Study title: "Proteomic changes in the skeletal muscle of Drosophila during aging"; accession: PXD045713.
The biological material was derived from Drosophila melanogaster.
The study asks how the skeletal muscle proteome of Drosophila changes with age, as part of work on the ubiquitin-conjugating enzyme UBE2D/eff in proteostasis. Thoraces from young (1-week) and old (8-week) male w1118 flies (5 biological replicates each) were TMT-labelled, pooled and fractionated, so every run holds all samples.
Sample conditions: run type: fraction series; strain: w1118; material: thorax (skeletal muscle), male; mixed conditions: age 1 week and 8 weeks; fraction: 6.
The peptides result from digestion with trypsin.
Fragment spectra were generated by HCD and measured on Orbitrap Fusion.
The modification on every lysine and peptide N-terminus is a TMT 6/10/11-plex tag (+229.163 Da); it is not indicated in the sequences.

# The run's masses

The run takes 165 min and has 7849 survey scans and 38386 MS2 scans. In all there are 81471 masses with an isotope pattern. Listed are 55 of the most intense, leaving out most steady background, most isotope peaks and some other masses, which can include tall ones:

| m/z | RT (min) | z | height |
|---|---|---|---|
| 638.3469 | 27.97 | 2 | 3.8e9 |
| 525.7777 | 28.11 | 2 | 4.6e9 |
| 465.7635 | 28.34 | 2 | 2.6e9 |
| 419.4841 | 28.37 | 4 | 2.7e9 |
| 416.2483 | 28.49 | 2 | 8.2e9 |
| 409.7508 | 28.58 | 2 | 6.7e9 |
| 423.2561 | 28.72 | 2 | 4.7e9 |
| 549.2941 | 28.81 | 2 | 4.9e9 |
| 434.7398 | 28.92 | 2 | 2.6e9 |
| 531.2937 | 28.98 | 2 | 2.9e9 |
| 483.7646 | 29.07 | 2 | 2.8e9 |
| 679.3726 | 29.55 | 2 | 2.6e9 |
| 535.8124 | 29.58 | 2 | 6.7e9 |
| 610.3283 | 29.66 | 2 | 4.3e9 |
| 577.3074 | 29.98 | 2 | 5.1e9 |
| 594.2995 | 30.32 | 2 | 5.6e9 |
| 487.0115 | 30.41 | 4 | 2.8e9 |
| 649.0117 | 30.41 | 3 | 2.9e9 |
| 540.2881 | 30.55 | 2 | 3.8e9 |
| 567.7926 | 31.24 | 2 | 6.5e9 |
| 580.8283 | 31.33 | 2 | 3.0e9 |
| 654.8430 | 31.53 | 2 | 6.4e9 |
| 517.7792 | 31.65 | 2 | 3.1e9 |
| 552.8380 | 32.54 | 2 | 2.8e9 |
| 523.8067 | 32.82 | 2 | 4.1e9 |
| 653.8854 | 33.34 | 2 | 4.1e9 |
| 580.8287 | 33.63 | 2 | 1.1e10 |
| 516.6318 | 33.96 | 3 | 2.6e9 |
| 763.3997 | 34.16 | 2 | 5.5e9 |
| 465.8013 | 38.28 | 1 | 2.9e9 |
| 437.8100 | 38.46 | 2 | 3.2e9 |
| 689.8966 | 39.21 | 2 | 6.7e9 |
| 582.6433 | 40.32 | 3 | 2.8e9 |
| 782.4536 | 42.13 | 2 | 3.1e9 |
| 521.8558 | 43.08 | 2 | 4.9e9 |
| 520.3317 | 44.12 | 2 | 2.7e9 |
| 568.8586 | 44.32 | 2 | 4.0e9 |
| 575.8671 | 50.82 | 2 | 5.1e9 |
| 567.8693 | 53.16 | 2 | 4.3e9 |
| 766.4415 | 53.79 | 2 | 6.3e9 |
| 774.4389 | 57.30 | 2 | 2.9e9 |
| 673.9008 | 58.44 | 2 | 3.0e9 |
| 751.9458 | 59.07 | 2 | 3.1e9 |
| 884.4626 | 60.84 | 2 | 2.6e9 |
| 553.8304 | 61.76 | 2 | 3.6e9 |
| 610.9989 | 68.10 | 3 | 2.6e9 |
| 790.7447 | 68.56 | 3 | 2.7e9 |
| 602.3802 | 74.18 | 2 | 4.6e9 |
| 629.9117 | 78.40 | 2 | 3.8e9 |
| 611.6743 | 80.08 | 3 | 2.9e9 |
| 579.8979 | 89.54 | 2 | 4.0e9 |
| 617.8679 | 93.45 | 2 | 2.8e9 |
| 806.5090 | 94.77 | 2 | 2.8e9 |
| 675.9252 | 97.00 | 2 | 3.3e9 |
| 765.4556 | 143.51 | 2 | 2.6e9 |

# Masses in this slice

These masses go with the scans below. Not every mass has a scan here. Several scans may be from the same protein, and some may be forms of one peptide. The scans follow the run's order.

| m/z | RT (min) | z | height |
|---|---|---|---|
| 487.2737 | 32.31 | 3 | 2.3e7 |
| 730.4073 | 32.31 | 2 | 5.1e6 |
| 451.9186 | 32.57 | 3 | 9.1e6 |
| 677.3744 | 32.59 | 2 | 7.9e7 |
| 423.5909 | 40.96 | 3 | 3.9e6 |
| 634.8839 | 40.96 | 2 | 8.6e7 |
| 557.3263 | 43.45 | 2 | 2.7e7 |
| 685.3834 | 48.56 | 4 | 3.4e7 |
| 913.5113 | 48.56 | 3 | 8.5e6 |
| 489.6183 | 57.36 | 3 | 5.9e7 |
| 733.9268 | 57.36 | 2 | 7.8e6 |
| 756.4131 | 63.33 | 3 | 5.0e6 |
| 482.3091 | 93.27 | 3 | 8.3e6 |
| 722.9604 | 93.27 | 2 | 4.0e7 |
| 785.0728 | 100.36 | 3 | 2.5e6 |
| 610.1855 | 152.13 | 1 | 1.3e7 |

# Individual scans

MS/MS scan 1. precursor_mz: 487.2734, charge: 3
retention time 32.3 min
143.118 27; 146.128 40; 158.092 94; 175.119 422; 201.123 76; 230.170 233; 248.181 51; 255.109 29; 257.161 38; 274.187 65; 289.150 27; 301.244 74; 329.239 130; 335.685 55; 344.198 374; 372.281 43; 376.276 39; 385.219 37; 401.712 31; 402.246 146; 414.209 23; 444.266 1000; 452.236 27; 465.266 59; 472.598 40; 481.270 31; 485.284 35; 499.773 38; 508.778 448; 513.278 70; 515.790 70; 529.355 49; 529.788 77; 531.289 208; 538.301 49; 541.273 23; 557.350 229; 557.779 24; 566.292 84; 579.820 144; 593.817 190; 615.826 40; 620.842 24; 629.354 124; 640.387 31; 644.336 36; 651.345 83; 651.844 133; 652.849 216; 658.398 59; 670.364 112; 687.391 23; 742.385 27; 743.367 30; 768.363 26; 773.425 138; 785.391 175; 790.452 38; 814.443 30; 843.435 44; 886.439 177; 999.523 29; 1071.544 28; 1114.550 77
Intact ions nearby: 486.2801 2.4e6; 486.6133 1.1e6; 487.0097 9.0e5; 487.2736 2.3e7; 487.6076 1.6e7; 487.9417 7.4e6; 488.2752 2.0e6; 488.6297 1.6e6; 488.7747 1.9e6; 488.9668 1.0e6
Candidate: VDITDREQVR (prob. 99%)
From: UDP-glucose 4-epimerase (Gale, Q9W0P5)
Peak labels: 444.266 [b2], 508.778 [y8(2+)], 175.119 [y1], 344.198 [y5(2+)], 230.170 [cleaved tag], 557.350 [b3], 531.289 [y4], 593.817 [b8(2+)], 886.439 [y7-17], 785.391 [y6-17], 402.246 [y3], 773.425 [b5], 329.239 [b1], 670.364 [y5-17], 158.092 [y1-17], 566.292 [y9(2+)], 1114.550 [y9-17], 529.788 [b7(2+)], 301.244 [a1], 513.278 [y4-18], 274.187 [y2], 465.266 [b6(2+)], 658.398 [b4], 335.685 [y5-17(2+)], 529.355 [a3], 499.773 [y8-18(2+)], 257.161 [y2-17], 385.219 [y3-17], 401.712 [y6(2+)], 640.387 [b4-18], 481.270 [precursor-18(3+)], 999.523 [y8-17], 452.236 [y7(2+)], 557.779 [y9-17(2+)], 414.209 [int(REQ)], 687.391 [y5]

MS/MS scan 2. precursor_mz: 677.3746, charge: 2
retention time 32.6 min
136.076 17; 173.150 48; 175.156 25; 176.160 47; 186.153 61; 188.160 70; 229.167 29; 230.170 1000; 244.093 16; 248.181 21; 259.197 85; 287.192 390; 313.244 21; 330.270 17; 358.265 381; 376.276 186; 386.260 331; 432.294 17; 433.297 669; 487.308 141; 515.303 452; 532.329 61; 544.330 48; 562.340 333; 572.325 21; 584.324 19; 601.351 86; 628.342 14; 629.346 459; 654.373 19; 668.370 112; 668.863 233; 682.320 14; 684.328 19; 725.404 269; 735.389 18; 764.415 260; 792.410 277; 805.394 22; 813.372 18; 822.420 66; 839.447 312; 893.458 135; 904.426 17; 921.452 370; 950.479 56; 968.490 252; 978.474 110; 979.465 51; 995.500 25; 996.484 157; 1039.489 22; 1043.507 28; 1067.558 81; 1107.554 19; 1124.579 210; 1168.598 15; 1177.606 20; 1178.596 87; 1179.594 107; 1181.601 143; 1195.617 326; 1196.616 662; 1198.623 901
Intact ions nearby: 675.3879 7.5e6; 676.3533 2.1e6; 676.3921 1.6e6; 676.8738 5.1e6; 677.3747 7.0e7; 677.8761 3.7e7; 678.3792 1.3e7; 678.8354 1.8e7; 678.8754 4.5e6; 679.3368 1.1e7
Candidate: GVENYEGK (prob. 99%)
From: Spermine synthase, isoform C (Sms, X2JB05)
Peak labels: 230.170 [cleaved tag], 433.297 [y2], 629.346 [b4], 515.303 [b3], 287.192 [b1], 358.265 [a2], 921.452 [b6], 562.340 [y3], 386.260 [b2], 839.447 [y5], 792.410 [b5], 725.404 [y4], 764.415 [a5], 968.490 [y6], 668.863 [precursor-17(2+)], 376.276 [y1], 487.308 [a3], 893.458 [a6], 668.370 [precursor-18(2+)], 978.474 [b7], 601.351 [a4], 259.197 [a1], 1067.558 [y7], 822.420 [y5-17], 950.479 [y6-18], 544.330 [y3-18], 904.426 [b6-17], 136.076 [Y immonium], 244.093 [int(EN)]

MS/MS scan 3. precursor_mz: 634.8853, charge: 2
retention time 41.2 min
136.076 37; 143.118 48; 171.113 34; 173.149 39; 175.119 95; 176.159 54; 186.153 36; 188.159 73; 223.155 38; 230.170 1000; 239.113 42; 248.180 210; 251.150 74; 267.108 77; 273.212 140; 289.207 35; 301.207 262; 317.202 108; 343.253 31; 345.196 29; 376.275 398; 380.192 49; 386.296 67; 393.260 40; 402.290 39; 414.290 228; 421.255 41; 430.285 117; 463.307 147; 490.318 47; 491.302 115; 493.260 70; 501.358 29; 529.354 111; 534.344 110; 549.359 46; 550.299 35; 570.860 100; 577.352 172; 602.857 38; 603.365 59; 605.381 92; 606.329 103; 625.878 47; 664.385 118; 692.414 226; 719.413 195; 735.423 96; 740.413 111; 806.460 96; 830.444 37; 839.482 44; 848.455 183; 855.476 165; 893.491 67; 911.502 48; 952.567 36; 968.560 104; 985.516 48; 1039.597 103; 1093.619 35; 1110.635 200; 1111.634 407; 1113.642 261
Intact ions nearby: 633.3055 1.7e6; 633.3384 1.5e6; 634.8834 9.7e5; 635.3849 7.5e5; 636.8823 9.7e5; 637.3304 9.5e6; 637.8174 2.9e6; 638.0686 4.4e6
Candidate: SLVYSNK (prob. 99%)
From: Calsyntenin-1 (Cals, Q9V498)
Peak labels: 230.170 [cleaved tag], 376.275 [y1], 692.414 [b4], 577.352 [y3], 430.285 [b2], 529.354 [b3], 740.413 [y4], 317.202 [b1], 893.491 [b6], 625.878 [precursor-18(2+)], 490.318 [y2], 839.482 [y5], 402.290 [a2], 136.076 [Y immonium], 952.567 [y6], 289.207 [a1], 501.358 [a3]

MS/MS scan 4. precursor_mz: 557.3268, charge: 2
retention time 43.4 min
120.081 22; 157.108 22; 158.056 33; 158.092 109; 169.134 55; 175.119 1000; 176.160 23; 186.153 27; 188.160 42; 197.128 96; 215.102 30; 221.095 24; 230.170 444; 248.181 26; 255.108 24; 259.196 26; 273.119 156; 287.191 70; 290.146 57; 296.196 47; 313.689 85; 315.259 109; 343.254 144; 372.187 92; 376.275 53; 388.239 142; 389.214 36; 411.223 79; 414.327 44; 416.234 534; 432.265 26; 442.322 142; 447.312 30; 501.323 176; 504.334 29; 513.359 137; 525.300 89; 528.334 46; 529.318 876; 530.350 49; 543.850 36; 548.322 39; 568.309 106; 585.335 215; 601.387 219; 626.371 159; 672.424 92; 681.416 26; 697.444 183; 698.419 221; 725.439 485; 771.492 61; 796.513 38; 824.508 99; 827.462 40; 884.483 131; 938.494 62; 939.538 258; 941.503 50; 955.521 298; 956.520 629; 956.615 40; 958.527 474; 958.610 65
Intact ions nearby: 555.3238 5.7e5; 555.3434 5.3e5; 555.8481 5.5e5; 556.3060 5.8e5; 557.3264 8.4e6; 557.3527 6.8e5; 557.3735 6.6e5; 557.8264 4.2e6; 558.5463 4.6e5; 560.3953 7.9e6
Candidate: GELPVVDR (prob. 99%)
From: Dihydropyrimidine dehydrogenase [NADP(+)] (su(r), Q4TWT4)
Peak labels: 175.119 [y1], 529.318 [b3], 416.234 [b2], 725.439 [b5], 230.170 [cleaved tag], 939.538 [b7], 698.419 [y6], 585.335 [y5], 697.444 [a5], 501.323 [a3], 626.371 [b4], 273.119 [y2-17], 388.239 [a2], 158.092 [y1-17], 568.309 [y5-17], 824.508 [b6], 197.128 [int(PV)], 372.187 [y3-17], 411.223 [int(PVVD)], 287.191 [b1], 290.146 [y2], 169.134 [int(PV-28)], 296.196 [int(PVV)], 827.462 [y7], 548.322 [precursor-18(2+)], 796.513 [a6], 389.214 [y3], 215.102 [int(VD)], 259.196 [a1], 157.108 [y1-18]

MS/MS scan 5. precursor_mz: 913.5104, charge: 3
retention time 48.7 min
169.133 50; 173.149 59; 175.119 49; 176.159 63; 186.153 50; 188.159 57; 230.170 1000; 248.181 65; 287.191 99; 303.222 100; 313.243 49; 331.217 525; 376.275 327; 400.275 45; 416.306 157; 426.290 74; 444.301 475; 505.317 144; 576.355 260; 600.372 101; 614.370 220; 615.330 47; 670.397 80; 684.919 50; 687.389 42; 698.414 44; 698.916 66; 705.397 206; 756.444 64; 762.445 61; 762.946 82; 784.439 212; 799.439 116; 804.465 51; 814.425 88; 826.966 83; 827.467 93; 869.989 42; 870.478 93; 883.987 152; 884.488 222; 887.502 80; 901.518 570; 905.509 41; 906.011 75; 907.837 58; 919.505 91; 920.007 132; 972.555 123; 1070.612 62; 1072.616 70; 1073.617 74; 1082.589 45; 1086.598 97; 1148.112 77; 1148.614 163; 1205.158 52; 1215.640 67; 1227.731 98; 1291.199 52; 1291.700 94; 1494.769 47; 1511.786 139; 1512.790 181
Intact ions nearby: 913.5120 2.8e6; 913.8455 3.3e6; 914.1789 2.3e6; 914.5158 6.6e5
Candidate: TLPEEAKPAQENAPVEAEK (prob. 99%)
From: Protein bangles and beads (bnb, P29746)
Peak labels: 230.170 [cleaved tag], 901.518 [y6], 331.217 [b1], 444.301 [b2], 376.275 [y1], 576.355 [y3], 884.488 [y6-17], 614.370 [b7(2+)], 784.439 [int(PEEAK)], 705.397 [y4], 1512.790 [y12 iso1], 1148.614 [y17(2+) iso1], 416.306 [a2], 883.987 [b12(2+)], 505.317 [y2], 1511.786 [y12], 920.007 [b13(2+) iso1], 972.555 [y7], 799.439 [b5], 303.222 [a1], 1227.731 [b7], 1086.598 [y8], 870.478 [b6], 827.467 [b11(2+) iso1], 919.505 [b13(2+)], 826.966 [b11(2+)], 762.946 [b10(2+) iso1], 670.397 [b4], 1148.112 [y17(2+)], 426.290 [b2-18], 1215.640 [y9], 698.916 [b9(2+) iso1], 762.445 [b10(2+)], 907.837 [precursor-17(3+)], 804.465 [y5], 1494.769 [y12-17], 698.414 [b9(2+)], 687.389 [y4-18]

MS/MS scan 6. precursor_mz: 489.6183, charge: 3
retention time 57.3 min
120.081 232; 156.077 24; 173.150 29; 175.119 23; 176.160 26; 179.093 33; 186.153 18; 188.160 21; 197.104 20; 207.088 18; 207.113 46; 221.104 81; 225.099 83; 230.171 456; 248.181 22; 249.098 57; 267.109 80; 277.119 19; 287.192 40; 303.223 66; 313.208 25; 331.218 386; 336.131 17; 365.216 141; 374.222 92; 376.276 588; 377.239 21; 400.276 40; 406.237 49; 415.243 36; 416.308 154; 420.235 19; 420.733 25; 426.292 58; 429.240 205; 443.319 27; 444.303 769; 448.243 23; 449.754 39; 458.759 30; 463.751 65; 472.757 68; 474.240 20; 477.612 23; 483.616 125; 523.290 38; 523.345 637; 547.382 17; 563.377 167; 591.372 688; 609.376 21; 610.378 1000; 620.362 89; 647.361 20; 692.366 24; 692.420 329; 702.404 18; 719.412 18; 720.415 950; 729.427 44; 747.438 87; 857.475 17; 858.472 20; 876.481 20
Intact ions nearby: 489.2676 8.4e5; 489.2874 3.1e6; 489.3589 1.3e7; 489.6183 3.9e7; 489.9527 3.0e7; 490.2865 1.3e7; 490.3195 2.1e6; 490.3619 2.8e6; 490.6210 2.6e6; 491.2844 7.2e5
Candidate: TIFEHSFK (prob. 99%)
From: Spermine synthase, isoform C (Sms, X2JB05)
Peak labels: 610.378 [y3], 720.415 [b4], 444.303 [b2], 591.372 [b3], 523.345 [y2], 376.276 [y1], 230.171 [cleaved tag], 331.218 [b1], 692.420 [a4], 120.081 [F immonium], 429.240 [b5(2+)], 563.377 [a3], 416.308 [a2], 365.216 [y4-18(2+)], 483.616 [precursor-18(3+)], 374.222 [y4(2+)], 747.438 [y4], 225.099 [int(HS)], 267.109 [int(EH)], 472.757 [b6(2+)], 303.223 [a1], 463.751 [b6-18(2+)], 426.292 [b2-18], 249.098 [int(EH-18)], 729.427 [y4-18], 197.104 [int(HS-28)], 858.472 [y5-18], 876.481 [y5], 420.235 [b5-18(2+)], 277.119 [int(FE)], 207.088 [int(HS-18)], 702.404 [b4-18], 857.475 [b5]

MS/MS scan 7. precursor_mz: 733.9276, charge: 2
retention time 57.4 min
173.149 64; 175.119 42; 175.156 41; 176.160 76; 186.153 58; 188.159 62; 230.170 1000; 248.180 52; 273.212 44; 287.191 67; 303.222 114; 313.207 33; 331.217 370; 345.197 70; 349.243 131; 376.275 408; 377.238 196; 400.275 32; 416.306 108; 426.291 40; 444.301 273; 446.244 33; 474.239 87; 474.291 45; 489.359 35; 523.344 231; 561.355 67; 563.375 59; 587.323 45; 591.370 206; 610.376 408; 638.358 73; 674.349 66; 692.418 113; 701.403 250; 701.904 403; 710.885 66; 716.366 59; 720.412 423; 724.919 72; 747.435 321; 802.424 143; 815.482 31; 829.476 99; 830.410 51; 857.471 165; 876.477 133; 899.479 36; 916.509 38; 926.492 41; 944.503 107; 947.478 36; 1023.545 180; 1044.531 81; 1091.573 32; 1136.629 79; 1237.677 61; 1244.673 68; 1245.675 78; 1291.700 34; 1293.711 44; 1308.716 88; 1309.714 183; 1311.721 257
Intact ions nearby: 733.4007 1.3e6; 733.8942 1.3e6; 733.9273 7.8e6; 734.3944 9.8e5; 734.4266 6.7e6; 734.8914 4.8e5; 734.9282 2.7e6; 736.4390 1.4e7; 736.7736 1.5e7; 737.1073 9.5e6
Same neutral mass as scan 6, at another charge and at about the same time. Shared peaks include scan 6's b3, b4, b5, y1, y2, y3, y4 and y5.
Candidate: TIFEHSFK (prob. 90%)
From: Spermine synthase, isoform C (Sms, X2JB05)
Peak labels: 230.170 [cleaved tag], 720.412 [b4], 376.275 [y1], 610.376 [y3], 331.217 [b1], 747.435 [y4], 444.301 [b2], 523.344 [y2], 591.370 [b3], 1023.545 [y6], 857.471 [b5], 876.477 [y5], 303.222 [a1], 692.418 [a4], 416.306 [a2], 944.503 [b6], 829.476 [a5], 1136.629 [y7], 724.919 [precursor-18(2+)], 563.375 [a3], 926.492 [b6-18], 426.291 [b2-18], 916.509 [a6], 1091.573 [b7]

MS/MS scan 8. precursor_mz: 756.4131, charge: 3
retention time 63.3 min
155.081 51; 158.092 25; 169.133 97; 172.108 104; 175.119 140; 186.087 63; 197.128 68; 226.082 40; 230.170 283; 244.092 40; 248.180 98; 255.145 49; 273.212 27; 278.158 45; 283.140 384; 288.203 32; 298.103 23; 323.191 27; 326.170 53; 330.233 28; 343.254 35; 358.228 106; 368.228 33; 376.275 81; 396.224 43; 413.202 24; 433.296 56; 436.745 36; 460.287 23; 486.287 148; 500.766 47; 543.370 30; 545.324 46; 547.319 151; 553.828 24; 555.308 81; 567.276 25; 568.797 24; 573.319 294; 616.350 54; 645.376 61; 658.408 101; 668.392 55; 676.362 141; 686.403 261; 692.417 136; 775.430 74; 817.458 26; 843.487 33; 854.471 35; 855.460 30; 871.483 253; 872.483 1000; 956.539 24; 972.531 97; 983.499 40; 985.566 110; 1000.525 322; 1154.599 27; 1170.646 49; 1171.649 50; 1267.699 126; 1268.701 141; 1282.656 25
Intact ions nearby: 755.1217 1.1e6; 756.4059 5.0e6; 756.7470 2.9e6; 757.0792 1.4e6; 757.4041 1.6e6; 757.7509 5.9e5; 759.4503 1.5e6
Candidate: QQSIANEPGQLPVESATLR (prob. 99%)
From: RE40670p (Q5U190)
Peak labels: 872.483 [y8], 283.140 [int(PGQ)], 1000.525 [b7], 573.319 [b3], 230.170 [cleaved tag], 686.403 [b4], 871.483 [b6], 547.319 [y5], 486.287 [b2], 1268.701 [y12 iso1], 676.362 [y6], 175.119 [y1], 1267.699 [y12], 985.566 [y9], 358.228 [b1], 658.408 [a4], 169.133 [int(PV-28)], 972.531 [a7], 555.308 [b3-18], 775.430 [y7], 197.128 [int(PV)], 186.087 [int(AN)], 668.392 [b4-18], 326.170 [int(PVE)], 155.081 [int(PG)], 1171.649 [y11 iso1], 1170.646 [y11], 545.324 [a3], 396.224 [int(PGQL)], 244.092 [int(NE)], 226.082 [int(NE-18)], 983.499 [b7-17], 436.745 [y8(2+)], 843.487 [a6], 288.203 [y2], 855.460 [y8-17], 330.233 [a1], 1154.599 [b9], 1282.656 [b10], 158.092 [y1-17], 413.202 [int(PVES)], 460.287 [y4]

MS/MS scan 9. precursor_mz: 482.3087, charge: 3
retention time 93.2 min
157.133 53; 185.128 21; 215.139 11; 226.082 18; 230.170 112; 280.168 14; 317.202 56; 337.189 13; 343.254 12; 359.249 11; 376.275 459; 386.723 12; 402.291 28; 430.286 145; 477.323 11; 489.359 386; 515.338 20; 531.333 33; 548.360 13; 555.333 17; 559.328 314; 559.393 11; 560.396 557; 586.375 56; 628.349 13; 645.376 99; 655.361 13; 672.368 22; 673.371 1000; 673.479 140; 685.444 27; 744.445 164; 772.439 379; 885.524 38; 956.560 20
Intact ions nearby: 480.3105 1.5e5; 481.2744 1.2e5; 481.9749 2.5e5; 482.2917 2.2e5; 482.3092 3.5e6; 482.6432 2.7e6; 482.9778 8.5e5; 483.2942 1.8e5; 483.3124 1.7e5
Candidate: SLENVLAIK (prob. 99%)
From: Spermine synthase, isoform C (Sms, X2JB05)
Peak labels: 673.371 [b4], 560.396 [y3], 376.275 [y1], 489.359 [y2], 772.439 [b5], 559.328 [b3], 744.445 [a5], 430.286 [b2], 673.479 [y4], 230.170 [cleaved tag], 645.376 [a4], 317.202 [b1], 157.133 [int(LA-28)], 885.524 [b6], 531.333 [a3], 402.291 [a2], 185.128 [int(LA)], 956.560 [b7], 655.361 [b4-18], 359.249 [y1-17]

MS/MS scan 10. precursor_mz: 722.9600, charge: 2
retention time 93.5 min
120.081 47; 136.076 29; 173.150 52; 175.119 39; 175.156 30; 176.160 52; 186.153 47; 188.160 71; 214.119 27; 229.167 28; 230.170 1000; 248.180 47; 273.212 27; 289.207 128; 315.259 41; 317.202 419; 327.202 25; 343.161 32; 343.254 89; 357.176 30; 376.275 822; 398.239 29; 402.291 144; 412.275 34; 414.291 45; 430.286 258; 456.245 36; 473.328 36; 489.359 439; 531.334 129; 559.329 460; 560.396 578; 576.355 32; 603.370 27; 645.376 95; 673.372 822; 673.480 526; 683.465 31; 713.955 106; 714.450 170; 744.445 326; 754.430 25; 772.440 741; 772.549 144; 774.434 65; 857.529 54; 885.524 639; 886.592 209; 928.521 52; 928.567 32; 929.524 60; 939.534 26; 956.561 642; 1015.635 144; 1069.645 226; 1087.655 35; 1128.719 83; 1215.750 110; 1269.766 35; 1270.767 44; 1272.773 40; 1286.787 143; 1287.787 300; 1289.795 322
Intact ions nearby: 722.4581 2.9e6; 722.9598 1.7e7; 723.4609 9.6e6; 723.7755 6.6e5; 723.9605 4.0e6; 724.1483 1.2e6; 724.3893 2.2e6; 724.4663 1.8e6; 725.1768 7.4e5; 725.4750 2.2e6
The same neutral mass as scan 9, in a different charge state and at about the same time. Shared peaks include that scan's b4, b5, b6, b7, y1, y2, y3 and y4.
Candidate: SLENVLAIK (prob. 99%)
From: Spermine synthase, isoform C (Sms, X2JB05)
Peak labels: 230.170 [cleaved tag], 376.275 [y1], 673.372 [b4], 772.440 [b5], 956.561 [b7], 885.524 [b6], 560.396 [y3], 673.480 [y4], 559.329 [b3], 489.359 [y2], 317.202 [b1], 744.445 [a5], 430.286 [b2], 1069.645 [b8], 886.592 [y6], 714.450 [precursor-17(2+)], 772.549 [y5], 402.291 [a2], 1015.635 [y7], 531.334 [a3], 289.207 [a1], 713.955 [precursor-18(2+)], 645.376 [a4], 1128.719 [y8], 857.529 [a6], 456.245 [int(LENV)], 412.275 [b2-18], 343.161 [int(ENV)], 928.567 [a7], 357.176 [int(LEN)], 398.239 [int(NVLA)], 214.119 [int(NV)], 939.534 [b7-17], 754.430 [b5-18], 327.202 [int(NVL)]

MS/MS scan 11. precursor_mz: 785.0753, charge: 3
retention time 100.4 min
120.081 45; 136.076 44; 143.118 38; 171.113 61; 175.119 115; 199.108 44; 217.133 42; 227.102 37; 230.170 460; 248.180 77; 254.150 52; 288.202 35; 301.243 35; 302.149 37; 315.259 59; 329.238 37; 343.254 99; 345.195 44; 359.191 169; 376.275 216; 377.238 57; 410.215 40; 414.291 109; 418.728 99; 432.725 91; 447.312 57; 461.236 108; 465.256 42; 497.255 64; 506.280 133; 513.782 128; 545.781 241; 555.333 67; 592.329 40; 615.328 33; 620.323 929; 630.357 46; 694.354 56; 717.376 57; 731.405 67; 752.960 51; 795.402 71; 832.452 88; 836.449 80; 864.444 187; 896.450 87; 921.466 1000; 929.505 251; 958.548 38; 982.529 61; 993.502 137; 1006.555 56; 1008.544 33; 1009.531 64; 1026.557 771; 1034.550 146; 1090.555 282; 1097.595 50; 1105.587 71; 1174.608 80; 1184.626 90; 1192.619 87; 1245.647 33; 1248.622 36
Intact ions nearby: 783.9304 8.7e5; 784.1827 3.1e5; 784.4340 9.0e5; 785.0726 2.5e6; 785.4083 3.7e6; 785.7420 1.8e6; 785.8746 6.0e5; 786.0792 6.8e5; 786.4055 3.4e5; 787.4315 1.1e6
Candidate: FENPFGLASAPPTTSTAM[Oxidation]IR (prob. 99%)
From: Dihydropyrimidine dehydrogenase [NADP(+)] (su(r), Q4TWT4)
Peak labels: 921.466 [b6], 620.323 [b3], 1026.557 [y10-64], 230.170 [cleaved tag], 1090.555 [y10], 929.505 [y9-64], 545.781 [y10(2+)], 864.444 [b5], 1034.550 [b7], 993.502 [y9], 506.280 [b2], 513.782 [y10-64(2+)], 175.119 [y1], 1184.626 [y12-64], 832.452 [y8-64], 1192.619 [b9], 896.450 [y8], 1174.608 [b9-18], 836.449 [a5], 795.402 [y7], 1105.587 [b8], 731.405 [y7-64], 497.255 [y9(2+)], 171.113 [int(GL)], 377.238 [b1], 717.376 [b4], 694.354 [y6], 1006.555 [a7], 1097.595 [y11-64], 630.357 [y6-64], 120.081 [F immonium], 199.108 [int(PT)], 465.256 [y9-64(2+)], 592.329 [a3], 143.118 [int(GL-28)], 302.149 [int(PFG)], 1248.622 [y12], 288.202 [y2], 1245.647 [b10-18]

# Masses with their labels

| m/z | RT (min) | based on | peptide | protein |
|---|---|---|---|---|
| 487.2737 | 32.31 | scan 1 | VDITDREQVR | Gale |
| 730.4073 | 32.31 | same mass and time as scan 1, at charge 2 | VDITDREQVR | Gale |
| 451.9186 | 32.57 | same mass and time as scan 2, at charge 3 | GVENYEGK | Sms |
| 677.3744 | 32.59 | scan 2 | GVENYEGK | Sms |
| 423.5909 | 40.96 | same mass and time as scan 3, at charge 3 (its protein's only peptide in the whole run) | SLVYSNK | Cals (rests on one peptide) |
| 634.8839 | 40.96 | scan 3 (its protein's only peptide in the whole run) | SLVYSNK | Cals (rests on one peptide) |
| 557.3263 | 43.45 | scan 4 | GELPVVDR | su(r) |
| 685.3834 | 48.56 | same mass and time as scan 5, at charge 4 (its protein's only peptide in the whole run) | TLPEEAKPAQENAPVEAEK | bnb (rests on one peptide) |
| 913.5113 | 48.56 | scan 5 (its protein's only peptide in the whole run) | TLPEEAKPAQENAPVEAEK | bnb (rests on one peptide) |
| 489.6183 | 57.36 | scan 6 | TIFEHSFK | Sms |
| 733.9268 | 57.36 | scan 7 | TIFEHSFK | Sms |
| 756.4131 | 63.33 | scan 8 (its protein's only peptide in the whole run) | QQSIANEPGQLPVESATLR | RE40670p (Q5U190) (rests on one peptide) |
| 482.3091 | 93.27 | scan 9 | SLENVLAIK | Sms |
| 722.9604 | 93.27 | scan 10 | SLENVLAIK | Sms |
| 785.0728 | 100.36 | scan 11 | FENPFGLASAPPTTSTAM[Oxidation]IR | su(r) |
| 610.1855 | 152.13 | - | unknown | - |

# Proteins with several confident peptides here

- Scans 2, 6, 7, 9 and 10: 3 peptides of Spermine synthase, isoform C (Sms, X2JB05). These scans cover residues 99-107, 189-196 and 300-307 of its 457 residues.
- Scans 4 and 11: 2 peptides of Dihydropyrimidine dehydrogenase [NADP(+)] (su(r), Q4TWT4). These scans cover residues 457-464 and 537-556 of its 1031 residues.